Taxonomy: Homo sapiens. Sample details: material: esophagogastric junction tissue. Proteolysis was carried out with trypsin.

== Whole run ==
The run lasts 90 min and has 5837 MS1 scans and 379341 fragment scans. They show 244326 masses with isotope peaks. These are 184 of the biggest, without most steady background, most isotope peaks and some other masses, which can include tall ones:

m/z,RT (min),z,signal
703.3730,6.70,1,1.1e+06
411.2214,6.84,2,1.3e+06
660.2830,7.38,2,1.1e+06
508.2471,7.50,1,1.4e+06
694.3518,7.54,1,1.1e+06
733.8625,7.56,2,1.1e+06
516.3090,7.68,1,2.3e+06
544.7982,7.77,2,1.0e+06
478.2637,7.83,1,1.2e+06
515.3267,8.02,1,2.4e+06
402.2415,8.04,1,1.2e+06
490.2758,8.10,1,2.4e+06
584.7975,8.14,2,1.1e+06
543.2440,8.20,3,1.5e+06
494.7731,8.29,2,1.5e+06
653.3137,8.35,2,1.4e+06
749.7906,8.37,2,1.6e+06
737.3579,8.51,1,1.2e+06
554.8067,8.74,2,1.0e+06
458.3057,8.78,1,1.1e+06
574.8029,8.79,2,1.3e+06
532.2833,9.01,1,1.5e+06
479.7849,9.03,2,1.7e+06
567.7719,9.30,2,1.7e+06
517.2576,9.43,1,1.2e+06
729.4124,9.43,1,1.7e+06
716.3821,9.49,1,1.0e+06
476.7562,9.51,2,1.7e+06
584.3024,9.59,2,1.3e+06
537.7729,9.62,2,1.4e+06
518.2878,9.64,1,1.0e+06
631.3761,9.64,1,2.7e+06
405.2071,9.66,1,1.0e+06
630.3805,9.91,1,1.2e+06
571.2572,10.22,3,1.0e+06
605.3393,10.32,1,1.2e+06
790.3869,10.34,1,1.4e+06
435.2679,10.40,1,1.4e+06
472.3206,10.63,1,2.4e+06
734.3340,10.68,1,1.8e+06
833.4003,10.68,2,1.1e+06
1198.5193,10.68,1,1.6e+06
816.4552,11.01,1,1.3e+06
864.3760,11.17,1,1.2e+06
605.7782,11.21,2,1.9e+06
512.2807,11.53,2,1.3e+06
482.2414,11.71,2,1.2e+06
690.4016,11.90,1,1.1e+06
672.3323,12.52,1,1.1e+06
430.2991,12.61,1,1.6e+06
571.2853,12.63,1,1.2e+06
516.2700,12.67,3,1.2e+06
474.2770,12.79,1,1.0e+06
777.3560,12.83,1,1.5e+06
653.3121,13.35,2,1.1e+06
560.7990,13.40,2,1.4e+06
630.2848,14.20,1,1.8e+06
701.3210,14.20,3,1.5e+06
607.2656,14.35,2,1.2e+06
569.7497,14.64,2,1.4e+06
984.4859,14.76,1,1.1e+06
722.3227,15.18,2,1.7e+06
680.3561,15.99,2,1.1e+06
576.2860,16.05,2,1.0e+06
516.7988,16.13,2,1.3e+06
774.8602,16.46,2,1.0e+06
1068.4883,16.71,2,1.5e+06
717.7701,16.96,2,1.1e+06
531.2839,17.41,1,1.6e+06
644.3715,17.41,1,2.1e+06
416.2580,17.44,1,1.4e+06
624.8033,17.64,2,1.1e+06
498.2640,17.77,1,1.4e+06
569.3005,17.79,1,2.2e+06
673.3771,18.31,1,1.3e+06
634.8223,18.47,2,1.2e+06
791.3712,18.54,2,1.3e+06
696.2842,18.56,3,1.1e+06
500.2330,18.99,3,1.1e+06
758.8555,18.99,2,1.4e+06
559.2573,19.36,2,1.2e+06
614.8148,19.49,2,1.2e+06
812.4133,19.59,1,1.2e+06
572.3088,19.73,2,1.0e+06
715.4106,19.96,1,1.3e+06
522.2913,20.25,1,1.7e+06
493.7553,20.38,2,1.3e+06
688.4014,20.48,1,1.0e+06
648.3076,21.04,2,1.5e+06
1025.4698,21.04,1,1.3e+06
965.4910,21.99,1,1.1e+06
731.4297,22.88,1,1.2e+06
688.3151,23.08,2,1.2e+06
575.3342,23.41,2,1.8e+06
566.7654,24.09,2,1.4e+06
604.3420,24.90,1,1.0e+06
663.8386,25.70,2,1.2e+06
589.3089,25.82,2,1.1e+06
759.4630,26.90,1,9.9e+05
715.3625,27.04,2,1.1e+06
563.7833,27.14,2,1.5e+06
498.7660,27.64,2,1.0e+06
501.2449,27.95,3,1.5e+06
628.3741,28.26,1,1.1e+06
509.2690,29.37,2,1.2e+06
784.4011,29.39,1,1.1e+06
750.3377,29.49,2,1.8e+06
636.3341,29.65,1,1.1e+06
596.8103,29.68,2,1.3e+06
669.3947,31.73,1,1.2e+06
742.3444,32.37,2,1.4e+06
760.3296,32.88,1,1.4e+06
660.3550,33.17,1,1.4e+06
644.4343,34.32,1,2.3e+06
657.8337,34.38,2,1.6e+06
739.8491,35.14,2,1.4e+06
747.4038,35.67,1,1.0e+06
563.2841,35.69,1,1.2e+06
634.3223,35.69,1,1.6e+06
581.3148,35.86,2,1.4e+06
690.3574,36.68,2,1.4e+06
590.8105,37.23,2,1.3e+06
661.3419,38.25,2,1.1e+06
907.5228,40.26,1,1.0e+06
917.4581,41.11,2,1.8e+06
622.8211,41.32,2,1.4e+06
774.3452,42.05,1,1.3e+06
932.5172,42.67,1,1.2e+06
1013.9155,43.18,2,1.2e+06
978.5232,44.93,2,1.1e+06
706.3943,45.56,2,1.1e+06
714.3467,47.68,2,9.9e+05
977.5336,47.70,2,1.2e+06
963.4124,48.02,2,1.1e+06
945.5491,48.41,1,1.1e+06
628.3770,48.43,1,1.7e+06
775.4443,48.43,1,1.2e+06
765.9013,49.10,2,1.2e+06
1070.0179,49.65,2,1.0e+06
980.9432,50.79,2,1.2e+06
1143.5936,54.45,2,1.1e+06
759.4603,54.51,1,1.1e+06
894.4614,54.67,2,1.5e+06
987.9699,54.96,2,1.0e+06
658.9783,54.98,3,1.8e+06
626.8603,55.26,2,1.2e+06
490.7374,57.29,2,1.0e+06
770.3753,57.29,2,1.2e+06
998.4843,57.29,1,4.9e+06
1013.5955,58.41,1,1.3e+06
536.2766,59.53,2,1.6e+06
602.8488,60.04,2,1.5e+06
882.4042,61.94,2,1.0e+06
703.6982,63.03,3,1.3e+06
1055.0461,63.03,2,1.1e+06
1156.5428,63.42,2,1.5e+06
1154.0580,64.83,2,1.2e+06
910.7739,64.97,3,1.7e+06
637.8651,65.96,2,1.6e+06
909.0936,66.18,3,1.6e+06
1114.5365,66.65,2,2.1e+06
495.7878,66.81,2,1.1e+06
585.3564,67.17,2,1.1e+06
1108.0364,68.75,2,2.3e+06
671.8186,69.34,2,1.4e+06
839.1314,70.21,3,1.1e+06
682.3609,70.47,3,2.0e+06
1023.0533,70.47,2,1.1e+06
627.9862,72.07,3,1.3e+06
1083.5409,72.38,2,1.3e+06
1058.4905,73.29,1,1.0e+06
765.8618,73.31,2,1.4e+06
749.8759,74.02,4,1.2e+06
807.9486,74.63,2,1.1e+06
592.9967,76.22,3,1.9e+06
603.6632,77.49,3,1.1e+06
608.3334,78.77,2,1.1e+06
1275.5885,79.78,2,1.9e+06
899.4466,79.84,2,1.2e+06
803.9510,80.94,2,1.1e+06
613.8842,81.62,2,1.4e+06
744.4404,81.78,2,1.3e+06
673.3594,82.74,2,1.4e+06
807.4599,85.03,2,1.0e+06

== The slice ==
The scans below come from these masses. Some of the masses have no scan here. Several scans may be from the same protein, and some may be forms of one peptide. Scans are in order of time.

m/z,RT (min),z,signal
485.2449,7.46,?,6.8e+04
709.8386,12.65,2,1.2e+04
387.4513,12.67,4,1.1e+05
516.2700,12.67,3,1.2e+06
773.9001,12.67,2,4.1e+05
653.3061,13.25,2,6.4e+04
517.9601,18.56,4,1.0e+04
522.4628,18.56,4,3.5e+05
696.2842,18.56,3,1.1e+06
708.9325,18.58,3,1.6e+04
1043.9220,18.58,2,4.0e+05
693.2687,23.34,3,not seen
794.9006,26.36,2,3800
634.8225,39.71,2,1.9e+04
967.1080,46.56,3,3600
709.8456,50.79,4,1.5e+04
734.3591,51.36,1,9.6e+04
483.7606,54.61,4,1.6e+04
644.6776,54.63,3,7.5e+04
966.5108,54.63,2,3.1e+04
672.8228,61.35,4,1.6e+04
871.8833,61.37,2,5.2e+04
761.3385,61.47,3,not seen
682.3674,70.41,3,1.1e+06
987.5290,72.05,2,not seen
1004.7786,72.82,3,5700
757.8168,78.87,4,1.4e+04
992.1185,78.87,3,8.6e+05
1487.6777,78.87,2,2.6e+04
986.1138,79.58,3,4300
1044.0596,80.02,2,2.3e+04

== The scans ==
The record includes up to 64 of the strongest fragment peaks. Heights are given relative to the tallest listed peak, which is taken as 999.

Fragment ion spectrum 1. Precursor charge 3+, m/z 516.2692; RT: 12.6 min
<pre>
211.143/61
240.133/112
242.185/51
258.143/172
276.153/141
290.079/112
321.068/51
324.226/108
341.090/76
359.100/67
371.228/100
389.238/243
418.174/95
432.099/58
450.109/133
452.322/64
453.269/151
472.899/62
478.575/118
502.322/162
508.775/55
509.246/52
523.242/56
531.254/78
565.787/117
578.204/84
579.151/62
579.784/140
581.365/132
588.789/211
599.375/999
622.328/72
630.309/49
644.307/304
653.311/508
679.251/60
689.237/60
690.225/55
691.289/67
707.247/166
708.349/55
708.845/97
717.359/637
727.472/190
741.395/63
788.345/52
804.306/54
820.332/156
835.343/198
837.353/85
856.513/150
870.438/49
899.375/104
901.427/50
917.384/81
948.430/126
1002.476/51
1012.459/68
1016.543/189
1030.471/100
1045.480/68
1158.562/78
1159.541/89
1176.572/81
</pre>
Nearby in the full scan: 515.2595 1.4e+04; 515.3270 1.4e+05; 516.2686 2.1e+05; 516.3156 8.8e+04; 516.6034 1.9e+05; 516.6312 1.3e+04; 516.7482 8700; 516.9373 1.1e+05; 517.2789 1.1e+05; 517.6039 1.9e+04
Candidate peptides:
* LKEC[Carbamidomethyl]C[Carbamidomethyl]EKPLLEK, probability 99%
Fragment ions: internal-PL = 211.143, b2 = 242.185, y2-H2O = 258.143, y2 = 276.153, internal-EC[Carbamidomethyl] = 290.079, internal-C[Carbamidomethyl]C[Carbamidomethyl] = 321.068, internal-PLL = 324.226, b3 = 371.228, y3 = 389.238, internal-KEC[Carbamidomethyl] = 418.174, internal-EC[Carbamidomethyl]C[Carbamidomethyl]-H2O = 432.099, internal-EC[Carbamidomethyl]C[Carbamidomethyl] = 450.109, internal-KPLL = 452.322, internal-PLLE = 453.269, y11^3+ = 478.575, y4 = 502.322, y8^2+ = 508.775, b8^2+ = 523.242, b4 = 531.254, internal-KEC[Carbamidomethyl]C[Carbamidomethyl] = 578.204, internal-EC[Carbamidomethyl]C[Carbamidomethyl]E = 579.151, b9^2+ = 579.784, y5-H2O = 581.365, y9^2+ = 588.789, y5 = 599.375, y10-H2O^2+ = 644.307, y10^2+ = 653.311, b5 = 691.289, y11-H2O^2+ = 708.349, y11-NH3^2+ = 708.845, y11^2+ = 717.359, y6 = 727.472, b6 = 820.332, y7 = 856.513, b7 = 948.430, y8 = 1016.543, b8 = 1045.480, b9 = 1158.562, y9-NH3 = 1159.541, y9 = 1176.572

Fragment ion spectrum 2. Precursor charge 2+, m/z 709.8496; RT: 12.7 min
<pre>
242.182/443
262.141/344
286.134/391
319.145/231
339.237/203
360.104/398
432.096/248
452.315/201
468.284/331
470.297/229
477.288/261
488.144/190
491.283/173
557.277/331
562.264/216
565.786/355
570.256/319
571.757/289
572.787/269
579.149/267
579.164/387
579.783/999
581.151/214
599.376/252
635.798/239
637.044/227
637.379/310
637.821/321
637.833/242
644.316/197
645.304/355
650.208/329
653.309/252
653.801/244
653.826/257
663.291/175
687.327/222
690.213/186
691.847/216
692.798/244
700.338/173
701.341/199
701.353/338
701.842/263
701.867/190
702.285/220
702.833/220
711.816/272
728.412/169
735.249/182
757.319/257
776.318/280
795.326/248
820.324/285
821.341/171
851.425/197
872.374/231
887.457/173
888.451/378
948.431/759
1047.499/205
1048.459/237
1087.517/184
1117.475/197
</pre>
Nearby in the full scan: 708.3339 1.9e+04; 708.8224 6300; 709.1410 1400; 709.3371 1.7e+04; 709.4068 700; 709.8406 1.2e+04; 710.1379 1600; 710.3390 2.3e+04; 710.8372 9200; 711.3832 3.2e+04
Against scan 1, the neutral mass is about 128.10 Da lighter. The two peak together, so the shorter may have broken off the longer in the ion source. Shared peaks include that scan's b2, b6, b7 and b9^2+. Moved by the same mass, divided by the ion's charge: scan 1's y6 to 599.376 (y5 here), y7 to 728.412 (y6 here), y8 to 888.451 (y7 here), y11^2+ to 653.309 (y10^2+ here).
Candidate peptides:
* LKEC[Carbamidomethyl]C[Carbamidomethyl]EKPLLE, probability 99%
Fragment ions: b2 = 242.182, internal-KPL = 339.237, internal-EC[Carbamidomethyl]C[Carbamidomethyl]E = 579.149, b9^2+ = 579.783, y5 = 599.376, y10-H2O^2+ = 644.316, y10^2+ = 653.309, parent-NH3^2+ = 701.341, parent-NH3^2+ isotope = 701.842, y6 = 728.412, b6 = 820.324, y7 = 888.451, b7 = 948.431

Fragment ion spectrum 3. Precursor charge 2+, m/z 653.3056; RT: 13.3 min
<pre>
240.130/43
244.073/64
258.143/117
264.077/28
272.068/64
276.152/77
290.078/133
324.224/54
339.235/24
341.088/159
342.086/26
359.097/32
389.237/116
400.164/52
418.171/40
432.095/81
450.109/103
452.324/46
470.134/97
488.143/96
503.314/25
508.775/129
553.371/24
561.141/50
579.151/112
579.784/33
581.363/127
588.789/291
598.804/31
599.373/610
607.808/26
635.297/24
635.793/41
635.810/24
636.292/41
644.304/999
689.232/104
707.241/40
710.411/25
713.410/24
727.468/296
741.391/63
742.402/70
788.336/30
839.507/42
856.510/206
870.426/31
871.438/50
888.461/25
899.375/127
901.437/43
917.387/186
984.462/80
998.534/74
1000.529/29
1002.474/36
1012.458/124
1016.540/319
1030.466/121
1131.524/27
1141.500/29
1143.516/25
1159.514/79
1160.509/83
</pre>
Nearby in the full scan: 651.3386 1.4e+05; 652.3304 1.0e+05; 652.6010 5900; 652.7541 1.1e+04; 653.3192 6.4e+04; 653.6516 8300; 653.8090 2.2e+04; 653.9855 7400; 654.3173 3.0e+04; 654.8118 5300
Compared with scan 1, the neutral mass is about 241.19 Da lighter. Recurring here: scan 1's y2, y3, y5, y6, y7, y8, y8^2+ and y9^2+. Moved by the same mass: scan 1's b5 to 450.109 (b3 here), b6 to 579.151 (b4 here), b7 to 707.241 (b5 here), b9 to 917.387 (b7 here).
Candidate peptides:
* EC[Carbamidomethyl]C[Carbamidomethyl]EKPLLEK, probability 99%
Fragment ions: y2-H2O = 258.143, b2-H2O = 272.068, y2 = 276.152, b2 = 290.078, internal-PLL = 324.224, internal-KPL = 339.235, y3 = 389.237, internal-C[Carbamidomethyl]EK-H2O = 400.164, internal-C[Carbamidomethyl]EK = 418.171, b3-H2O = 432.095, b3 = 450.109, internal-KPLL = 452.324, y8^2+ = 508.775, b4-H2O = 561.141, b4 = 579.151, y9-H2O^2+ = 579.784, y5-H2O = 581.363, y9^2+ = 588.789, y5 = 599.373, parent-H2O^2+ = 644.304, b5-H2O = 689.232, b5 = 707.241, y6 = 727.468, y7 = 856.510, b7-H2O = 899.375, b7 = 917.387, y8-H2O = 998.534, a8 = 1002.474, b8-H2O = 1012.458, y8 = 1016.540, b8 = 1030.466, b9-H2O = 1141.500, b9 = 1159.514, b9 isotope = 1160.509

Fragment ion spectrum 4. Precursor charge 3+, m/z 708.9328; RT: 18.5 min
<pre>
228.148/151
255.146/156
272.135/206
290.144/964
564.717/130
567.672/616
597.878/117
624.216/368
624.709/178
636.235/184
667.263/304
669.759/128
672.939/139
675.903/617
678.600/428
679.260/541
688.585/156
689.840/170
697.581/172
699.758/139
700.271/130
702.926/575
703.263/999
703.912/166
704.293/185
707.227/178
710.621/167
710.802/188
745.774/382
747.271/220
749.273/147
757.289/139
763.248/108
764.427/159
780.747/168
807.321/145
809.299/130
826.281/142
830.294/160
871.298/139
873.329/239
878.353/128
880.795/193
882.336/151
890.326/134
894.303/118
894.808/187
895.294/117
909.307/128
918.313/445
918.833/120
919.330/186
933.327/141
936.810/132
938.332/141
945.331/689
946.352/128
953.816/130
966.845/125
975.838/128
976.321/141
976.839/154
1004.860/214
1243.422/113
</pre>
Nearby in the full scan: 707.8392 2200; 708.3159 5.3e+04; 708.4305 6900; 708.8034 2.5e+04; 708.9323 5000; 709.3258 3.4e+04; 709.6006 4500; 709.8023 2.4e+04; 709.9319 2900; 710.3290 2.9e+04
Candidate peptides:
* VHTEC[Carbamidomethyl]C[Carbamidomethyl]HGDLLEC[Carbamidomethyl]ADDR plus a potassium ion in place of a proton (+37.956 Da), site not determined, probability 40%
Fragment ions: y2-H2O = 272.135, y2 = 290.144, b9^2+ = 567.672, b10^2+ = 624.216, y5 = 636.235, y11^2+ = 669.759, y16^3+ = 675.903, parent-H2O^3+ = 702.926, parent-NH3^3+ = 703.263, y6-H2O = 747.271, y7 = 878.353, y14^2+ = 894.303, y14^2+ isotope = 894.808, b15-H2O^2+ = 909.307, b15^2+ = 918.313, b16^2+ = 975.838

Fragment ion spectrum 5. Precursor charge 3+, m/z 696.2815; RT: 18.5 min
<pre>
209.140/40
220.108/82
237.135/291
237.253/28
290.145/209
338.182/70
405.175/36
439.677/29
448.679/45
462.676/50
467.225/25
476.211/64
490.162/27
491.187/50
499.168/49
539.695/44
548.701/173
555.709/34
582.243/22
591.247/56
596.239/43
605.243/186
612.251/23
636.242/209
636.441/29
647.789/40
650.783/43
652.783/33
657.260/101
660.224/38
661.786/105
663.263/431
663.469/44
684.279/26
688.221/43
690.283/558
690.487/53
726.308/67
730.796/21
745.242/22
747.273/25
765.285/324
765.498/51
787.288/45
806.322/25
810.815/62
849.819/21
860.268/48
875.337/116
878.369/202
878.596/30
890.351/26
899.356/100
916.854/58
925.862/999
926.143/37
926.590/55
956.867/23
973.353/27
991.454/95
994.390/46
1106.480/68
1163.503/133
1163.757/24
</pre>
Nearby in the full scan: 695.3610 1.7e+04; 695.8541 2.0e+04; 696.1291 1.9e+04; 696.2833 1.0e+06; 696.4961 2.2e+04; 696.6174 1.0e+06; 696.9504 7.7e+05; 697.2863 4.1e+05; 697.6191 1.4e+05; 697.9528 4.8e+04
Candidate peptides:
* VHTEC[Carbamidomethyl]C[Carbamidomethyl]HGDLLEC[Carbamidomethyl]ADDR, probability 99%
Fragment ions: a2 = 209.140, b2 = 237.135, y2 = 290.145, b3 = 338.182, y3 = 405.175, b7^2+ = 462.676, b4 = 467.225, y4 = 476.211, b8^2+ = 491.187, b9-H2O^2+ = 539.695, b9^2+ = 548.701, b10-H2O^2+ = 596.239, b10^2+ = 605.243, y5 = 636.242, y11^2+ = 650.783, b11-H2O^2+ = 652.783, b11^2+ = 661.786, y16^3+ = 663.263, parent-H2O^3+ = 690.283, b12^2+ = 726.308, y12^2+ = 730.796, y6-H2O = 747.273, y6 = 765.285, b6 = 787.288, b13^2+ = 806.322, y13^2+ = 810.815, y14^2+ = 875.337, y7 = 878.369, b15-H2O^2+ = 890.351, b15^2+ = 899.356, y15-H2O^2+ = 916.854, y15^2+ = 925.862, b16^2+ = 956.867, y8 = 991.454, y16^2+ = 994.390, y9 = 1106.480, y10 = 1163.503

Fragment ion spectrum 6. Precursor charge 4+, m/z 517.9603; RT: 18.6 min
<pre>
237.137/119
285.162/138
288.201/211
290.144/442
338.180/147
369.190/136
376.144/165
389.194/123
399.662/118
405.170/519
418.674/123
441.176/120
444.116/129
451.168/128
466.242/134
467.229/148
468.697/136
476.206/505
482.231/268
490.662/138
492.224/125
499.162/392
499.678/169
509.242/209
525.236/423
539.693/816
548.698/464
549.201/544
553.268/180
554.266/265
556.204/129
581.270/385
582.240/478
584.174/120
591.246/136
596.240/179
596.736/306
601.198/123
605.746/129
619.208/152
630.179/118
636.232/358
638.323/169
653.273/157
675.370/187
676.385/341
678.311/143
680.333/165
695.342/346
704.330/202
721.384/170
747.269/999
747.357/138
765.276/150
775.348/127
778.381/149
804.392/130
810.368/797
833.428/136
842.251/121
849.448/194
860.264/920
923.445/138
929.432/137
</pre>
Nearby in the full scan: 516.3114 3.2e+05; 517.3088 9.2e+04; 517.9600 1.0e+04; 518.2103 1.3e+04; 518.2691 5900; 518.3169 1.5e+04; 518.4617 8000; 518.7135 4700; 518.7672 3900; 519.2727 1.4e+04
Against scan 5, the neutral mass is about 18.01 Da lighter. The peaks in common include scan 5's b2, b3, b4, y2, y3, y4, y5 and y6. Shifted by that mass, divided by the ion's charge: that scan's b9^2+ to 539.693, b10^2+ to 596.240.
Candidate peptides:
* VHTEC[Carbamidomethyl]C[Carbamidomethyl]HGD[Dehydrated]LLEC[Carbamidomethyl]ADDR, probability 55%
* VHTE[Dehydrated]C[Carbamidomethyl]C[Carbamidomethyl]HGDLLEC[Carbamidomethyl]ADDR, probability 20%
* VHT[Dehydrated]EC[Carbamidomethyl]C[Carbamidomethyl]HGDLLEC[Carbamidomethyl]ADDR, probability 5%
Fragment ions for the leading candidate: b2 = 237.137, y2 = 290.144, b3 = 338.180, y3 = 405.170, b4 = 467.229, y4 = 476.206, b9^2+ = 539.693, b10^2+ = 596.240, y5-NH3 = 619.208, y5 = 636.232, y6-H2O = 747.269, y6 = 765.276

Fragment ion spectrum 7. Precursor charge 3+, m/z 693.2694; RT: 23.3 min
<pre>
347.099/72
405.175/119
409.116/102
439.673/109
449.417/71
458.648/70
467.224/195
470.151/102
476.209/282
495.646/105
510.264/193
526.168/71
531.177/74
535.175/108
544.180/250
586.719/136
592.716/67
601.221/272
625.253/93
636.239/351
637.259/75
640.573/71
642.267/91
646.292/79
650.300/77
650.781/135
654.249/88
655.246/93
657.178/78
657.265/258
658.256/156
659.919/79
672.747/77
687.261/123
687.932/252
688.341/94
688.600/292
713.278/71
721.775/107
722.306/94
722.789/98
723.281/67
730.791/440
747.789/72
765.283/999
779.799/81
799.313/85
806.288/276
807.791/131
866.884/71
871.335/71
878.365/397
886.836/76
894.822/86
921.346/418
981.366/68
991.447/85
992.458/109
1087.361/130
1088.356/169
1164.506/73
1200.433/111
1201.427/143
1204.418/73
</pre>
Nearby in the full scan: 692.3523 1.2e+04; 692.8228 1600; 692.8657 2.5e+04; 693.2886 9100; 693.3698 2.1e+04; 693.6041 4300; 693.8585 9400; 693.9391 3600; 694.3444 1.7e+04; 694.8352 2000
Relative to scan 5, the neutral mass is about 9.04 Da lighter. Recurring here: scan 5's y3, y4, y5, y6, y7, y8, y11^2+ and y12^2+. Shifted by that mass, divided by the ion's charge: that scan's b9^2+ to 544.180, b11^2+ to 657.265, b15^2+ to 894.822, y13^2+ to 806.288, y15^2+ to 921.346.
Candidate peptides:
* VHTEC[Trioxidation]C[Carbamidomethyl]HGDLLEC[Carbamidomethyl]ADDR, probability 90%
Fragment ions: internal-C[Carbamidomethyl]AD = 347.099, y3 = 405.175, b4 = 467.224, y4 = 476.209, b9-H2O^2+ = 535.175, b9^2+ = 544.180, y5 = 636.239, y11-NH3^2+ = 642.267, y11^2+ = 650.781, b11^2+ = 657.265, parent-H2O^3+ = 687.261, y12^2+ = 730.791, y6 = 765.283, y13^2+ = 806.288, y7 = 878.365, b15^2+ = 894.822, y15^2+ = 921.346, y16-NH3^2+ = 981.366, y8 = 991.447, b9 = 1087.361, b9 isotope = 1088.356, b10 = 1200.433, b10 isotope = 1201.427

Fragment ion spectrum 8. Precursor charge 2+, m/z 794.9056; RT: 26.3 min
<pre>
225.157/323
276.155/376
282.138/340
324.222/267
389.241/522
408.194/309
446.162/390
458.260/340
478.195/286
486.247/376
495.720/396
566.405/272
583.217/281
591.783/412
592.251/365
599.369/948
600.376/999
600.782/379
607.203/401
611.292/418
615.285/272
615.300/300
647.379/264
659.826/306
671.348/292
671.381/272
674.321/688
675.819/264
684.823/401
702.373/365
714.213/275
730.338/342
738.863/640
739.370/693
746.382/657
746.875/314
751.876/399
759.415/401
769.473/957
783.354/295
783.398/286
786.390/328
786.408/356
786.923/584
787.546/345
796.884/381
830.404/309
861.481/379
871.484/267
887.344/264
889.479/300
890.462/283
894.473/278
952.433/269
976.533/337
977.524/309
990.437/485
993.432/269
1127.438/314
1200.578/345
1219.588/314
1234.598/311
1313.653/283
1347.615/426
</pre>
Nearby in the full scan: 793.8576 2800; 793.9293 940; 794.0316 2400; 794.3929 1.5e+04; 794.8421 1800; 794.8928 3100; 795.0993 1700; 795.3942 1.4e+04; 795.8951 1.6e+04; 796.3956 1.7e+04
Candidate peptides:
* LKEC[Carbamidomethyl]C[Carbamidomethyl]EK[Acetyl]PLLEK, probability 30%
Fragment ions: b2-NH3 = 225.157, y2 = 276.155, y3 = 389.241, b7^2+ = 495.720, b9-H2O^2+ = 591.783, y5 = 599.369, b9^2+ = 600.782, y10^2+ = 674.321, y6 = 769.473, parent-NH3^2+ = 786.390, b7 = 990.437, b9 = 1200.578, b10 = 1313.653, y10 = 1347.615

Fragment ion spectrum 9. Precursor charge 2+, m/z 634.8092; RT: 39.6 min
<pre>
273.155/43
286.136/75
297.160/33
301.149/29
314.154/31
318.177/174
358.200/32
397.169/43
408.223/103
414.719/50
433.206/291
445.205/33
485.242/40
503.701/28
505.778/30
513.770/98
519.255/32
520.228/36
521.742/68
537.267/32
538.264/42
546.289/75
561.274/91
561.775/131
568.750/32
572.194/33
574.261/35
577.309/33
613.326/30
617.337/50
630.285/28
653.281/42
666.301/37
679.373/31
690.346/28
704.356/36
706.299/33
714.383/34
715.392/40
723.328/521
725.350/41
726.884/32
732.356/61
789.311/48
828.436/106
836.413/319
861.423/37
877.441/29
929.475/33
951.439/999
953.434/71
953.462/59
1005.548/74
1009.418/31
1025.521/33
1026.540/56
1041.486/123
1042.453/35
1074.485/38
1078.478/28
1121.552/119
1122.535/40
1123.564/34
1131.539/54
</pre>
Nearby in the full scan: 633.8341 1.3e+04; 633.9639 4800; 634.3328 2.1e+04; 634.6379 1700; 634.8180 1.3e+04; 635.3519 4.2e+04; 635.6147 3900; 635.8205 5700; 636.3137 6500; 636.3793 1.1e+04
Candidate peptides:
* FK[Acetyl]DLGEENFK, probability 90%
Fragment ions: internal-K[Acetyl]D = 286.136, b2 = 318.177, y3 = 408.223, b3 = 433.206, y4-H2O = 519.255, y4 = 537.267, b4 = 546.289, y9^2+ = 561.274, y5 = 666.301, a6 = 704.356, y6-NH3 = 706.299, y6 = 723.328, b6 = 732.356, y7 = 836.413, y8 = 951.439, y9 = 1121.552

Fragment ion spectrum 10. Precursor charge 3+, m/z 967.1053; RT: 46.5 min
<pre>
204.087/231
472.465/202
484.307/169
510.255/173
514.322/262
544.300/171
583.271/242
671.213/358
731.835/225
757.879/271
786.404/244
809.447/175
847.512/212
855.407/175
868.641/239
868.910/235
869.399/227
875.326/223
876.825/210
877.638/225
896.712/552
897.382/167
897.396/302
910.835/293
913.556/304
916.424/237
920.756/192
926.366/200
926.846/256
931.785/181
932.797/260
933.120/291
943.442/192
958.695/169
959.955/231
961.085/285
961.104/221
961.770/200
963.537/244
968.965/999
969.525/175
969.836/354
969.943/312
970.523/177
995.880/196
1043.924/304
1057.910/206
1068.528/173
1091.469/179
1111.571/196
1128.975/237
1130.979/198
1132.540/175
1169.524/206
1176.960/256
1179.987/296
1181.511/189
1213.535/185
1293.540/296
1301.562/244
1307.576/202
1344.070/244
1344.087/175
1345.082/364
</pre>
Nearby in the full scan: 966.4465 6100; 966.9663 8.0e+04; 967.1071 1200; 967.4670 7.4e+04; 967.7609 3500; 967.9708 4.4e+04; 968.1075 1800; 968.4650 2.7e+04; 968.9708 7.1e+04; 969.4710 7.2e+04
Candidate peptides:
* LVTDLTK[Acetyl]VHTEC[Carbamidomethyl]C[Carbamidomethyl]HGDLLEC[Carbamidomethyl]ADDR, probability 30%
Fragment ions: b14^2+ = 868.910, y14^2+ = 875.326, parent-H2O^3+ = 961.104, y17^2+ = 1043.924, y18^2+ = 1128.975, b19^2+ = 1132.540, y21^2+ = 1293.540, y22^2+ = 1344.070

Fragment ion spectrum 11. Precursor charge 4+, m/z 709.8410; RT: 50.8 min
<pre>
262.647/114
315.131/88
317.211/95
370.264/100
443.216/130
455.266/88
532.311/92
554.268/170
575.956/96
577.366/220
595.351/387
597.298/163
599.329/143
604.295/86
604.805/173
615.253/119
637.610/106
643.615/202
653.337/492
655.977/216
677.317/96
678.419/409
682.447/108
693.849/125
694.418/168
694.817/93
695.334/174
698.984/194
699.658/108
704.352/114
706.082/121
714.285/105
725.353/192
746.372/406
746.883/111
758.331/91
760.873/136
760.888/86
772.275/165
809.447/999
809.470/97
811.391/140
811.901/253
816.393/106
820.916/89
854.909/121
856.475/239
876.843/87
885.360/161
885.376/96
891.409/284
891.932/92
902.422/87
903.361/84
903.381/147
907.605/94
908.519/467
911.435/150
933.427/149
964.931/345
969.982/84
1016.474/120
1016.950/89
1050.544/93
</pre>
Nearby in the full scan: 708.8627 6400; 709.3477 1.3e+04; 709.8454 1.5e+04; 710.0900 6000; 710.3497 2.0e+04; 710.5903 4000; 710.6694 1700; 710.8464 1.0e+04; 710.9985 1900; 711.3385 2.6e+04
Candidate peptides:
* LVRPEVDVM[Oxidation]C[Carbamidomethyl]TAFHDNEETFLK[Acetyl]K, probability 55%
* LVRPEVDVM[Oxidation]C[Carbamidomethyl]TAFHDNEETFLKK[Acetyl], probability 30%
Fragment ions for the leading candidate: internal-TFLK[Acetyl] = 532.311, y4 = 577.366, b5 = 595.351, y15^3+ = 643.615, b17^3+ = 677.317, y5 = 678.419, parent-CH4SO^4+ = 693.849, b6 = 694.418, y11^2+ = 725.353, y12^2+ = 760.873, b7 = 809.447, y13^2+ = 811.391, y14^2+ = 891.409, b8 = 908.519, y15^2+ = 964.931, y8 = 1050.544

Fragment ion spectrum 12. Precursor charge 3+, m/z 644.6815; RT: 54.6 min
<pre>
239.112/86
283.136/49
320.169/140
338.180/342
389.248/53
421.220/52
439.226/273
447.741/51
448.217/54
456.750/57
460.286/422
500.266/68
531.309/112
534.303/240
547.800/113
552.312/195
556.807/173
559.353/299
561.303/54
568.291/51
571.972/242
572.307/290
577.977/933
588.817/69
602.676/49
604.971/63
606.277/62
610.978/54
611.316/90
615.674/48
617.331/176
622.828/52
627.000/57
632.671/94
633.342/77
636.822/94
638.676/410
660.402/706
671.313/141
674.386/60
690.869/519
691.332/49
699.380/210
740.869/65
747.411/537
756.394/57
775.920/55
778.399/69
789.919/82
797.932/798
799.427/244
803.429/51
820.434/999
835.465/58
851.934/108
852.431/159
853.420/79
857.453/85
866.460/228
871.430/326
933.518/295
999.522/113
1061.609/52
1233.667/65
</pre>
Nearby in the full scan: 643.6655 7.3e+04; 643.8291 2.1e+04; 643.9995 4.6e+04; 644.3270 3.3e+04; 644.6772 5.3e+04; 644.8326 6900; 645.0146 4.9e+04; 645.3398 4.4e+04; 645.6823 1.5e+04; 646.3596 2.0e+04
Candidate peptides:
* SLHTLFGDKLC[Carbamidomethyl]TVATLR, probability 99%
Fragment ions: internal-HT = 239.112, b3-H2O = 320.169, b3 = 338.180, y3 = 389.248, b4-H2O = 421.220, b4 = 439.226, internal-FGDK = 448.217, y4 = 460.286, b9^2+ = 500.266, y9^2+ = 531.309, b5-H2O = 534.303, b10-H2O^2+ = 547.800, b5 = 552.312, b10^2+ = 556.807, y5 = 559.353, y15^3+ = 577.977, y10^2+ = 588.817, y16^3+ = 615.674, y11^2+ = 617.331, b11^2+ = 636.822, parent-H2O^3+ = 638.676, y6 = 660.402, y12^2+ = 690.869, b6 = 699.380, y13^2+ = 747.411, b7 = 756.394, y14^2+ = 797.932, y7 = 820.434, b8-H2O = 853.420, y15-H2O^2+ = 857.453, y15^2+ = 866.460, b8 = 871.430, y8 = 933.518, b9 = 999.522, y9 = 1061.609, y11 = 1233.667

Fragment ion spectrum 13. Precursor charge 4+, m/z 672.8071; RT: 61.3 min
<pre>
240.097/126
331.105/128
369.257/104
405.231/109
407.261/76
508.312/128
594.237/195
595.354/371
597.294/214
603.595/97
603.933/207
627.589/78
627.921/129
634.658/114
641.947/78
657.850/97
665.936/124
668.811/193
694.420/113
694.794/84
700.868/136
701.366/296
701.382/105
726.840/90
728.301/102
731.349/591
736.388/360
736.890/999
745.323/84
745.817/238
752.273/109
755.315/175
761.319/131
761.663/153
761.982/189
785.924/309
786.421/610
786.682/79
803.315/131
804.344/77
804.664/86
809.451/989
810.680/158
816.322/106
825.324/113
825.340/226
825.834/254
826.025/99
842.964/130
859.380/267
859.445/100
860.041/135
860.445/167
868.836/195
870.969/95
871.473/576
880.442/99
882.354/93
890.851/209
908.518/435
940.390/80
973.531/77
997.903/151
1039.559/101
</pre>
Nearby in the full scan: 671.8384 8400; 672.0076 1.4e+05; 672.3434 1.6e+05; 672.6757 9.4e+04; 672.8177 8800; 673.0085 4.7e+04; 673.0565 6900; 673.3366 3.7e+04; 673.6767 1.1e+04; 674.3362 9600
Candidate peptides:
* LVRPEVDVMC[Carbamidomethyl]TAFHDNEETFLK with a potassium ion in place of a proton (+37.956 Da); the site is not settled, probability 90%
Fragment ions: b3 = 369.257, b7^2+ = 405.231, y3 = 407.261, y4 = 508.312, y14^3+ = 594.237, b5 = 595.354, b15^3+ = 603.595, b15^3+ isotope = 603.933, b6 = 694.420, y11^2+ = 694.794, y12^2+ = 745.323, b19^3+ = 761.319, b7 = 809.451, y13-H2O^2+ = 816.322, y13^2+ = 825.340, y20^3+ = 826.025, y7 = 880.442, y14-NH3^2+ = 882.354, y14^2+ = 890.851, b8 = 908.518, y15^2+ = 940.390, y16^2+ = 997.903, b9 = 1039.559

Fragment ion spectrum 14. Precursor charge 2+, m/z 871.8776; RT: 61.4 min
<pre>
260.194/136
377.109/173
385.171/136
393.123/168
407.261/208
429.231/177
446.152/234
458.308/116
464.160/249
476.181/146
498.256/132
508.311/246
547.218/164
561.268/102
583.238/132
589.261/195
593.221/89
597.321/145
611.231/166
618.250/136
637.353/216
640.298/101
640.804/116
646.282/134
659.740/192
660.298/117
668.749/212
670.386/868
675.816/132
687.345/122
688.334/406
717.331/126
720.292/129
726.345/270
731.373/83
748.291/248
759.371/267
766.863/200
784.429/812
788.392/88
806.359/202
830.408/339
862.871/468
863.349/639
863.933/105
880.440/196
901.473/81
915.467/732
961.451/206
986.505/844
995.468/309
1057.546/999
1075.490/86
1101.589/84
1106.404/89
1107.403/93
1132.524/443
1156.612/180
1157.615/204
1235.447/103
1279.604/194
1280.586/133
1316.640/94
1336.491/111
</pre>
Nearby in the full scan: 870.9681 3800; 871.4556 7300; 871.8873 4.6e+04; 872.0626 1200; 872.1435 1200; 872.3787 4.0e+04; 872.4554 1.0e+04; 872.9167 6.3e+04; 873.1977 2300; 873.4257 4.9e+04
Against scan 13, the neutral mass is about 945.46 Da lighter. The two peak together, so the shorter may have broken off the longer in the ion source. The peaks in common include that scan's y3, y4 and y7.
Candidate peptides:
* MC[Carbamidomethyl]TAFHDNEETFLK, probability 99%
Fragment ions: y2 = 260.194, b3 = 393.123, y3 = 407.261, b4-H2O = 446.152, b4 = 464.160, y4 = 508.311, a5 = 583.238, b5-H2O = 593.221, b5 = 611.231, y5 = 637.353, y10^2+ = 640.298, y10^2+ isotope = 640.804, b11-H2O^2+ = 659.740, b11^2+ = 668.749, y11^2+ = 675.816, y12-H2O^2+ = 717.331, a6 = 720.292, y12^2+ = 726.345, b6 = 748.291, y13^2+ = 806.359, parent-H2O^2+ = 862.871, parent-NH3^2+ = 863.349, y7 = 880.440, y8 = 995.468, b9 = 1106.404, b9 isotope = 1107.403, y9 = 1132.524, b10 = 1235.447, y10 = 1279.604, b11 = 1336.491

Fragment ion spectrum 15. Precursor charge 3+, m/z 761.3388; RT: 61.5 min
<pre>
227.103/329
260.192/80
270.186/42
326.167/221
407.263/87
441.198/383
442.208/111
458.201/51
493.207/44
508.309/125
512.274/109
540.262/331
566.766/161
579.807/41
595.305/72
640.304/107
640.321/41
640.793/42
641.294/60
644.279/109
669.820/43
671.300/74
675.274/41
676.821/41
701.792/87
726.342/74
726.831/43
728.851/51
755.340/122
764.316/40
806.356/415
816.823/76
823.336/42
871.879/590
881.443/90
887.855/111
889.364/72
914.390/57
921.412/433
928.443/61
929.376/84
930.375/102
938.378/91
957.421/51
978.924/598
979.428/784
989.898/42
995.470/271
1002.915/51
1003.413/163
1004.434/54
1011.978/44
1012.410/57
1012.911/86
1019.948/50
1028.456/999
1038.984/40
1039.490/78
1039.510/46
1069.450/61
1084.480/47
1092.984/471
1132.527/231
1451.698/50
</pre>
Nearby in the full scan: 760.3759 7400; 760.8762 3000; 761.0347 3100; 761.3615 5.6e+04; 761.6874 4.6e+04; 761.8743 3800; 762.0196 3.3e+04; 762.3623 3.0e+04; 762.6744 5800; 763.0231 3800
Against scan 14, the neutral mass is about 539.25 Da heavier. The peaks in common include scan 14's y2, y3, y4, y8, y9, y10^2+, y12^2+ and y13^2+. Moved by the same mass, divided by the ion's charge: that scan's b4 to 1003.413 (b9 here), b11^2+ to 938.378 (b16^2+ here).
Candidate peptides:
* PEVDVMC[Carbamidomethyl]TAFHDNEETFLK, probability 99%
Fragment ions: b2 = 227.103, y2 = 260.192, b3 = 326.167, y3 = 407.263, b4 = 441.198, y4 = 508.309, a5 = 512.274, b5 = 540.262, y9^2+ = 566.766, y10^2+ = 640.304, b11^2+ = 644.279, b6 = 671.300, b12^2+ = 701.792, y12^2+ = 726.342, parent-H2O^3+ = 755.340, y13^2+ = 806.356, b14^2+ = 823.336, y14^2+ = 871.879, b15^2+ = 887.855, y15^2+ = 921.412, b16-H2O^2+ = 929.376, b16^2+ = 938.378, y16^2+ = 978.924, y16^2+ isotope = 979.428, y8 = 995.470, b17-H2O^2+ = 1002.915, b9 = 1003.413, y17-NH3^2+ = 1019.948, y17^2+ = 1028.456, y18-NH3^2+ = 1084.480, y18^2+ = 1092.984, y9 = 1132.527, y12 = 1451.698

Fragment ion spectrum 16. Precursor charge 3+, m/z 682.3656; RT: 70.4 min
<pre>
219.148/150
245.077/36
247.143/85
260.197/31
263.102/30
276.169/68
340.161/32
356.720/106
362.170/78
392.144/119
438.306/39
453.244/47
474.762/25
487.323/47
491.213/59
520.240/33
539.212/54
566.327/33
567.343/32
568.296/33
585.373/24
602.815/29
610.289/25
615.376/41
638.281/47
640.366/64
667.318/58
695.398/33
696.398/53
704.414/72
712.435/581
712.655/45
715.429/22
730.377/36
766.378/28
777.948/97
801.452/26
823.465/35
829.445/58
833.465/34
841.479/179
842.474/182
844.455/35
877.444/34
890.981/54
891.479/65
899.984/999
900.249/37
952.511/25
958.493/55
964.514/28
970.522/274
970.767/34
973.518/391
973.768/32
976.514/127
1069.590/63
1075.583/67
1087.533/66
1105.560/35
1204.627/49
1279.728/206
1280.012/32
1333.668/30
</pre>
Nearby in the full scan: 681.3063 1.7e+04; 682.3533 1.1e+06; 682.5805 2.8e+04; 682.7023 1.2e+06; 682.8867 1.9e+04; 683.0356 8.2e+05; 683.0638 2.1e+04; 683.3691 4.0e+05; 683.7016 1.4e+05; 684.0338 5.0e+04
Candidate peptides:
* VFDEFKPLVEEPQNLIK, probability 99%
Fragment ions: a2 = 219.148, internal-DE = 245.077, b2 = 247.143, y2 = 260.197, internal-FD = 263.102, internal-FK = 276.169, internal-PQN = 340.161, y6^2+ = 356.720, b3 = 362.170, internal-FDE = 392.144, internal-KPLV = 438.306, internal-PQNL = 453.244, y4 = 487.323, b4 = 491.213, internal-DEFK = 520.240, internal-FDEF = 539.212, internal-PQNLI = 566.327, internal-PLVEE = 568.296, b10^2+ = 602.815, a5 = 610.289, b5 = 638.281, y11^2+ = 640.366, y12^2+ = 704.414, y6 = 712.435, b6 = 766.378, y13^2+ = 777.948, y7-H2O = 823.465, y14-H2O^2+ = 833.465, y7 = 841.479, y14^2+ = 842.474, y15-H2O^2+ = 890.981, y15-H2O^2+ isotope = 891.479, y15^2+ = 899.984, y8-H2O = 952.511, y16-H2O^2+ = 964.514, y8 = 970.522, y16^2+ = 973.518, b8 = 976.514, y9 = 1069.590, b9 = 1075.583, b10 = 1204.627, y11 = 1279.728, b11 = 1333.668

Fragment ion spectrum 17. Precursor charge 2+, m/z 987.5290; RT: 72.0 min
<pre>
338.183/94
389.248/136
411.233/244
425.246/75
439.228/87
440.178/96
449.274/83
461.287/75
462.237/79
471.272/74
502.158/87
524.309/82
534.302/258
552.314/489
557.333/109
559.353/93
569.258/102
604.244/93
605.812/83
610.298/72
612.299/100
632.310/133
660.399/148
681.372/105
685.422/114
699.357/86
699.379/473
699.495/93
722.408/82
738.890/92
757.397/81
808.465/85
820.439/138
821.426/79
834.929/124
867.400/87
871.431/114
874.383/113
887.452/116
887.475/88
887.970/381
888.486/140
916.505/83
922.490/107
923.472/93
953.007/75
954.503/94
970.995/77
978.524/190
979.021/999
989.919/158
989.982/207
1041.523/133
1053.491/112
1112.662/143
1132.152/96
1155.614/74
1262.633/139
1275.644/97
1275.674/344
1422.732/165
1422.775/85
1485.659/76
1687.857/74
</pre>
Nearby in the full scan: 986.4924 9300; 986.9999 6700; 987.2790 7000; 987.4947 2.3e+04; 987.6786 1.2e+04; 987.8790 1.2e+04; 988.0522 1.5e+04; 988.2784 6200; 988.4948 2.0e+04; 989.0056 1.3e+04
Compared with scan 12, this peptide measures about 42.02 Da heavier. The peaks in common include that scan's b4, b5, b6, b8, y3, y5, y6 and y7. Shifted by that mass, divided by the ion's charge: that scan's b9 to 1041.523, y11 to 1275.674, y15^2+ to 887.475.
Candidate peptides:
* SLHTLFGDK[Acetyl]LC[Carbamidomethyl]TVATLR, probability 90%
Fragment ions: b3 = 338.183, y3 = 389.248, a4 = 411.233, b4 = 439.228, b5-H2O = 534.302, b5 = 552.314, y5 = 559.353, y6 = 660.399, b6-H2O = 681.372, b12-H2O^2+ = 699.357, b6 = 699.379, y7 = 820.439, b15-H2O^2+ = 834.929, b8 = 871.431, y15^2+ = 887.475, y8-NH3 = 916.505, parent-H2O^2+ = 978.524, parent-NH3^2+ = 979.021, b9 = 1041.523, y11 = 1275.674, y12 = 1422.732

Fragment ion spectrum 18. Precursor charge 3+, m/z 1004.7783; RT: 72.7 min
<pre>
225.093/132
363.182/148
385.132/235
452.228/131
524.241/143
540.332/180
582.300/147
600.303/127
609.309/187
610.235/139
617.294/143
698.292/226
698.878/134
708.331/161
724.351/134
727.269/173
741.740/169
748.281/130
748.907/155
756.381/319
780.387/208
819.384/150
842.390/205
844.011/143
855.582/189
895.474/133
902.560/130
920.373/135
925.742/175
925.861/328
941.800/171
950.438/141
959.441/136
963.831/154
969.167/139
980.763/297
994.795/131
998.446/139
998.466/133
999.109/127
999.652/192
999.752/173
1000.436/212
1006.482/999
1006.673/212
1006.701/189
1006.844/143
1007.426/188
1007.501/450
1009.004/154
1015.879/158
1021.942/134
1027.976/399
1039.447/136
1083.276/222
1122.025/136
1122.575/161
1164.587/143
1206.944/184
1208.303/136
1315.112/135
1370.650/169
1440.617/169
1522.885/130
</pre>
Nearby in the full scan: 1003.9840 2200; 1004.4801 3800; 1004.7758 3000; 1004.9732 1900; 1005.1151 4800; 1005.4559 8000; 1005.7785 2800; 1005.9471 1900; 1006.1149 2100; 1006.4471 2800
Candidate peptides: no reliable match

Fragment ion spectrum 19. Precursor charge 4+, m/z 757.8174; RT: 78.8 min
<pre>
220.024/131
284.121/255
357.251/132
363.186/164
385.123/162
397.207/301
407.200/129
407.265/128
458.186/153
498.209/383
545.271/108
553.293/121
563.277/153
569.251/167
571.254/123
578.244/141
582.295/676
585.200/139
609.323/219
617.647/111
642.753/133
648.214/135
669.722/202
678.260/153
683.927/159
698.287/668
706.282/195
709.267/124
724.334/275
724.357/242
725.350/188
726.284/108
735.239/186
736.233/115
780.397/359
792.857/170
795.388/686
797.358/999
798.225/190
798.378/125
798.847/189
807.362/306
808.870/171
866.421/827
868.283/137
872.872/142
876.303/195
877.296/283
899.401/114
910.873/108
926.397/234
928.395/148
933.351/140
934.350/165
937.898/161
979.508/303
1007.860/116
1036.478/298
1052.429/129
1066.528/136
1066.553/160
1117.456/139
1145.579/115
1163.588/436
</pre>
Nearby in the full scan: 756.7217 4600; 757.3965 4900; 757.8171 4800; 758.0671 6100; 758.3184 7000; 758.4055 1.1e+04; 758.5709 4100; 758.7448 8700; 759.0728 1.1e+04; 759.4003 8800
Candidate peptides:
* SHC[Carbamidomethyl]IAEVENDEM[Oxidation]PADLPSLAADFVESK with a calcium ion in place of two protons (+37.947 Da); the site is not settled, probability 90%
Fragment ions: internal-PAD = 284.121, y3 = 363.186, b3 = 385.123, internal-PADL = 397.207, internal-VEND = 458.186, b4 = 498.209, b5 = 569.251, b10^2+ = 578.244, y11^2+ = 582.295, y5 = 609.323, b6 = 698.287, y6 = 724.357, b12^2+ = 735.239, y15^2+ = 780.397, y7 = 795.388, b7 = 797.358, y8 = 866.421, b15-NH3^2+ = 868.283, b8 = 926.397, y17-H2O^2+ = 928.395, b16^2+ = 933.351, y9 = 979.508, y10 = 1066.553, b20^2+ = 1117.456, y11-H2O = 1145.579, y11 = 1163.588

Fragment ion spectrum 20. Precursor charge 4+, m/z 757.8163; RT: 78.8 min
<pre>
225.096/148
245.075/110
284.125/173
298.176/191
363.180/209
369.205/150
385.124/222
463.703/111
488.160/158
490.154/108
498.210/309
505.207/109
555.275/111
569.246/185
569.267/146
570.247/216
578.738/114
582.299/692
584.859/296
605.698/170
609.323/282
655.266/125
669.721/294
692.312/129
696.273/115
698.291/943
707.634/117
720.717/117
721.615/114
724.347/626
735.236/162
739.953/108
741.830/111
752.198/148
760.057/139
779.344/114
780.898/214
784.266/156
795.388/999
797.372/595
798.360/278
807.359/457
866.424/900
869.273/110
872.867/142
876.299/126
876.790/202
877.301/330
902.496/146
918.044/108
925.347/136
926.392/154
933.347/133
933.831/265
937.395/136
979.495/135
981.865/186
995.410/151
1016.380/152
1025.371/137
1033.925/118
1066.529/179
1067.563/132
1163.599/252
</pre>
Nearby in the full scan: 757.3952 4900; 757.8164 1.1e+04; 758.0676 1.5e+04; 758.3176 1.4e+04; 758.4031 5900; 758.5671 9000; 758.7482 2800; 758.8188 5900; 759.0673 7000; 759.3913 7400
The same precursor as scan 19 and at about the same time. A modification may sit on another residue here, which would move the fragments between the two sites. The peaks in common include scan 19's y5, y6, y7, y8, y9, y10, y11 and y11^2+.
Candidate peptides:
* SHC[Carbamidomethyl]IAEVENDEM[Oxidation]PADLPSLAADFVESK and a calcium ion in place of two protons (+37.947 Da), position not fixed by the fragments, probability 55%
* SHC[Carbamidomethyl]IAEVENDEMP[Oxidation]ADLPSLAADFVESK and a calcium ion in place of two protons (+37.947 Da), position not fixed by the fragments, probability 35%
Fragment ions for the leading candidate: b2 = 225.096, internal-DE = 245.075, internal-LPS = 298.176, y3 = 363.180, b3 = 385.124, b8^2+ = 463.703, internal-ENDE = 488.160, b4 = 498.210, internal-PSLAAD = 555.275, b5 = 569.246, y11^2+ = 582.299, y5 = 609.323, b6 = 698.291, y6 = 724.347, y14-H2O^2+ = 741.830, b7-H2O = 779.344, y7 = 795.388, b7 = 797.372, y8 = 866.424, b15^2+ = 876.790, b8 = 926.392, b16^2+ = 933.347, y17^2+ = 937.395, y9 = 979.495, b17^2+ = 981.865, b18-H2O^2+ = 1016.380, b18^2+ = 1025.371, y10 = 1066.529, y11 = 1163.599

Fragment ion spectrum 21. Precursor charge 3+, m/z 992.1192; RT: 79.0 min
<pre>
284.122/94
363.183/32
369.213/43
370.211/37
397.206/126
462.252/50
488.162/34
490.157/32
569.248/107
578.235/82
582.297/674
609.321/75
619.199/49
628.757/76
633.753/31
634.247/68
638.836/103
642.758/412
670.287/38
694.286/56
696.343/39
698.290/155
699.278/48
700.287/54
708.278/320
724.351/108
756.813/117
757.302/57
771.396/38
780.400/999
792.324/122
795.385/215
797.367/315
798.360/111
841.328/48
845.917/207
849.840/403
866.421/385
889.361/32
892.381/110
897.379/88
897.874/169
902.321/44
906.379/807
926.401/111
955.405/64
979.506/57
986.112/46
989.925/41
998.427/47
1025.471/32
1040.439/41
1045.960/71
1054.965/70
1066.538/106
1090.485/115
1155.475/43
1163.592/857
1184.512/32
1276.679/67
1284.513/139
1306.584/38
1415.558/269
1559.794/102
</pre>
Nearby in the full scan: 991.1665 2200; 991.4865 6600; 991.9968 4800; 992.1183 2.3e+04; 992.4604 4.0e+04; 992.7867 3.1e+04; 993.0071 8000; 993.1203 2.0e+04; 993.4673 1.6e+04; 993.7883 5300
Relative to scan 19, the neutral mass is about 53.90 Da lighter. The peaks in common include that scan's y6, y7, y8, y9, y10, y11, y11^2+ and y15^2+. Moved by the same mass, divided by the ion's charge: that scan's b12^2+ to 708.278, b16^2+ to 906.379, b20^2+ to 1090.485.
Candidate peptides:
* SHC[Carbamidomethyl]IAEVENDEMPADLPSLAADFVESK, probability 99%
Fragment ions: internal-PAD = 284.122, y3 = 363.183, internal-PSLA = 369.213, internal-PADL = 397.206, y4 = 462.252, internal-ENDE = 488.162, internal-NDEM = 490.157, b5 = 569.248, b10^2+ = 578.235, y11^2+ = 582.297, y5 = 609.321, b11-H2O^2+ = 633.753, b11-NH3^2+ = 634.247, y12^2+ = 638.836, b11^2+ = 642.758, y13^2+ = 696.343, b6 = 698.290, b12-H2O^2+ = 699.278, b12^2+ = 708.278, y6 = 724.351, b13^2+ = 756.813, y15-H2O^2+ = 771.396, y15^2+ = 780.400, b14^2+ = 792.324, y7 = 795.385, b7 = 797.367, b15-NH3^2+ = 841.328, y16^2+ = 845.917, b15^2+ = 849.840, y8 = 866.421, b16-H2O^2+ = 897.379, b16-NH3^2+ = 897.874, b16^2+ = 906.379, b8 = 926.401, y9 = 979.506, parent-H2O^3+ = 986.112, b18^2+ = 998.427, b9 = 1040.439, b19-H2O^2+ = 1045.960, b19^2+ = 1054.965, y10 = 1066.538, b20^2+ = 1090.485, b10 = 1155.475, y11 = 1163.592, y12 = 1276.679, b11 = 1284.513, b24^2+ = 1306.584, b12 = 1415.558, y15 = 1559.794

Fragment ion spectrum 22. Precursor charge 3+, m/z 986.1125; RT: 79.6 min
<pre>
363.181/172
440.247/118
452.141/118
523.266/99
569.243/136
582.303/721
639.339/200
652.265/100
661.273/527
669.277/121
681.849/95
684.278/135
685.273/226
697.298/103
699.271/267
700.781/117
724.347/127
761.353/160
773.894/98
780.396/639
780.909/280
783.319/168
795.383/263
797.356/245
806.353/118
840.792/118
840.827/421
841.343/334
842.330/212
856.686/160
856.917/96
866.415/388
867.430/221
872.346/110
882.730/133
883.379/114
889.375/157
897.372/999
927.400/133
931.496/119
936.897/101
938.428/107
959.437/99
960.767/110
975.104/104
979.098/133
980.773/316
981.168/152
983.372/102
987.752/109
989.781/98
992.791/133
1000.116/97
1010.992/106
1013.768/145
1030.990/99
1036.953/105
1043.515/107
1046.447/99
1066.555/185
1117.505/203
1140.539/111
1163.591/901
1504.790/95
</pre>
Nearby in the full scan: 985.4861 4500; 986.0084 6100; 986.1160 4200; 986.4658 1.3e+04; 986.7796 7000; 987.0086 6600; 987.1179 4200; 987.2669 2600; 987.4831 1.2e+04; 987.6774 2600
Candidate peptides:
* SHC[Carbamidomethyl]IAEVEND[Dehydrated]EMPADLPSLAADFVESK, probability 20%
* SHC[Carbamidomethyl]IAEVENDE[Dehydrated]MPADLPSLAADFVESK, probability 10%
* SHC[Carbamidomethyl]IAEVE[Dehydrated]NDEMPADLPSLAADFVESK, probability 10%
Fragment ions for the leading candidate: y3 = 363.181, internal-PSLAA = 440.247, b5 = 569.243, y11^2+ = 582.303, b12^2+ = 699.271, y6 = 724.347, y15^2+ = 780.396, b14^2+ = 783.319, y7 = 795.383, b7 = 797.356, b15^2+ = 840.827, y8 = 866.415, b16^2+ = 897.372, b17-H2O^2+ = 936.897, b19-H2O^2+ = 1036.953, y10 = 1066.555, y11 = 1163.591

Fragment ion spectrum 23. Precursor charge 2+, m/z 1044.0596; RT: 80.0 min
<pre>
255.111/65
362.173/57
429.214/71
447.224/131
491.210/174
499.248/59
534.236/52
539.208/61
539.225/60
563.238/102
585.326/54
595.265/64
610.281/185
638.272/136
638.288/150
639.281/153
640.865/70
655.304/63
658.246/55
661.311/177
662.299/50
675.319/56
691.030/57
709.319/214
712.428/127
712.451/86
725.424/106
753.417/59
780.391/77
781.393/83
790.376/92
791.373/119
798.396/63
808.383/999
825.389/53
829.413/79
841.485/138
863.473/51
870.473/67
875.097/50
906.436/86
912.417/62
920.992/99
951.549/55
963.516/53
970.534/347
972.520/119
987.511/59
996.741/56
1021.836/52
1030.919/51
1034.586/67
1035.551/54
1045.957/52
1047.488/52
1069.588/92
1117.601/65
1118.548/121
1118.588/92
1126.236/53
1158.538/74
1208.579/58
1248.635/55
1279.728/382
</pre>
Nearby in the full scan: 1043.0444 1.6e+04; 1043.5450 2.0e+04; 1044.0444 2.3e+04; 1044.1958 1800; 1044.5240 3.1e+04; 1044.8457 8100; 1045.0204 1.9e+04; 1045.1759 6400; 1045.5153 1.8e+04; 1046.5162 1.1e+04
Compared with scan 16, the neutral mass is about 42.03 Da heavier. Recurring here: scan 16's b3, b4, b5, y6, y7, y8, y9 and y11. Shifted by that mass, divided by the ion's charge: scan 16's b9 to 1117.601, y12^2+ to 725.424, y14^2+ to 863.473, y15^2+ to 920.992.
Candidate peptides:
* VFDEFK[Acetyl]PLVEEPQNLIK, probability 90%
Fragment ions: b3 = 362.173, internal-EFK[Acetyl]-H2O = 429.214, internal-EFK[Acetyl] = 447.224, b4 = 491.210, b5 = 638.288, y6 = 712.428, y12^2+ = 725.424, a6 = 780.391, b6-H2O = 790.376, b6-NH3 = 791.373, b6 = 808.383, y7 = 841.485, y14^2+ = 863.473, y15^2+ = 920.992, y8 = 970.534, parent-NH3^2+ = 1035.551, y9 = 1069.588, b9 = 1117.601, y11 = 1279.728

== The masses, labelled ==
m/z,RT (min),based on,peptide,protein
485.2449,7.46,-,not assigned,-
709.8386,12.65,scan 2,LKEC[Carbamidomethyl]C[Carbamidomethyl]EKPLLE,ALB
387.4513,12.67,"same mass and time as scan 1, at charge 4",LKEC[Carbamidomethyl]C[Carbamidomethyl]EKPLLEK,ALB
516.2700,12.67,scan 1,LKEC[Carbamidomethyl]C[Carbamidomethyl]EKPLLEK,ALB
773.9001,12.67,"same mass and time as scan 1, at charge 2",LKEC[Carbamidomethyl]C[Carbamidomethyl]EKPLLEK,ALB
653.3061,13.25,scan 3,EC[Carbamidomethyl]C[Carbamidomethyl]EKPLLEK,ALB
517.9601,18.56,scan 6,VHTEC[Carbamidomethyl]C[Carbamidomethyl]HGD[Dehydrated]LLEC[Carbamidomethyl]ADDR (uncertain),"ALB, if the peptide is right"
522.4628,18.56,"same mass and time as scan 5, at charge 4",VHTEC[Carbamidomethyl]C[Carbamidomethyl]HGDLLEC[Carbamidomethyl]ADDR,ALB
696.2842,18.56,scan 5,VHTEC[Carbamidomethyl]C[Carbamidomethyl]HGDLLEC[Carbamidomethyl]ADDR,ALB
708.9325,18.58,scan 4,VHTEC[Carbamidomethyl]C[Carbamidomethyl]HGDLLEC[Carbamidomethyl]ADDR with a potassium ion in place of a proton (+37.956 Da) (unlocalised) (only a guess),"ALB, if the peptide is right"
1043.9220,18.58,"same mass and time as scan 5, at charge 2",VHTEC[Carbamidomethyl]C[Carbamidomethyl]HGDLLEC[Carbamidomethyl]ADDR,ALB
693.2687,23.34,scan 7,VHTEC[Trioxidation]C[Carbamidomethyl]HGDLLEC[Carbamidomethyl]ADDR,ALB
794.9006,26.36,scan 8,LKEC[Carbamidomethyl]C[Carbamidomethyl]EK[Acetyl]PLLEK (only a guess),"ALB, if the peptide is right"
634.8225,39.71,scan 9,FK[Acetyl]DLGEENFK,ALB
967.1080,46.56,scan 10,LVTDLTK[Acetyl]VHTEC[Carbamidomethyl]C[Carbamidomethyl]HGDLLEC[Carbamidomethyl]ADDR (only a guess),"ALB, if the peptide is right"
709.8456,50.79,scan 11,LVRPEVDVM[Oxidation]C[Carbamidomethyl]TAFHDNEETFLK[Acetyl]K (site uncertain),ALB
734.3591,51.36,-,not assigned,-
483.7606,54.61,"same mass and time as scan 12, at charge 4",SLHTLFGDKLC[Carbamidomethyl]TVATLR,ALB
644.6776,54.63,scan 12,SLHTLFGDKLC[Carbamidomethyl]TVATLR,ALB
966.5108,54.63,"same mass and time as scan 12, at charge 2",SLHTLFGDKLC[Carbamidomethyl]TVATLR,ALB
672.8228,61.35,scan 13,LVRPEVDVMC[Carbamidomethyl]TAFHDNEETFLK with a potassium ion in place of a proton (+37.956 Da) (unlocalised),ALB
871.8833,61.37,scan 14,MC[Carbamidomethyl]TAFHDNEETFLK,ALB
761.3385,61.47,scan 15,PEVDVMC[Carbamidomethyl]TAFHDNEETFLK,ALB
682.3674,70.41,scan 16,VFDEFKPLVEEPQNLIK,ALB
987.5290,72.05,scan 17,SLHTLFGDK[Acetyl]LC[Carbamidomethyl]TVATLR,ALB
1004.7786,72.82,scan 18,not assigned,-
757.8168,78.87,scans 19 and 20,"SHC[Carbamidomethyl]IAEVENDEM[Oxidation]PADLPSLAADFVESK plus a calcium ion in place of two protons (+37.947 Da), site not determined",ALB
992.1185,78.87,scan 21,SHC[Carbamidomethyl]IAEVENDEMPADLPSLAADFVESK,ALB
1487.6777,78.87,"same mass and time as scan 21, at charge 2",SHC[Carbamidomethyl]IAEVENDEMPADLPSLAADFVESK,ALB
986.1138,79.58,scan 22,SHC[Carbamidomethyl]IAEVEND[Dehydrated]EMPADLPSLAADFVESK (only a guess),"ALB, if the peptide is right"
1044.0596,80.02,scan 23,VFDEFK[Acetyl]PLVEEPQNLIK,ALB

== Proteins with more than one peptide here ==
- Scans 1, 2, 3, 5, 7, 9, 11, 12, 13, 14, 15, 16, 17, 19, 20, 21 and 23: 12 peptides of Albumin (ALB, P02768). These scans cover residues 35-44, 89-105, 139-161, 265-281, 299-337 and 397-413 of its 609 residues. Scans 4, 6, 8, 10 and 22 may belong here too.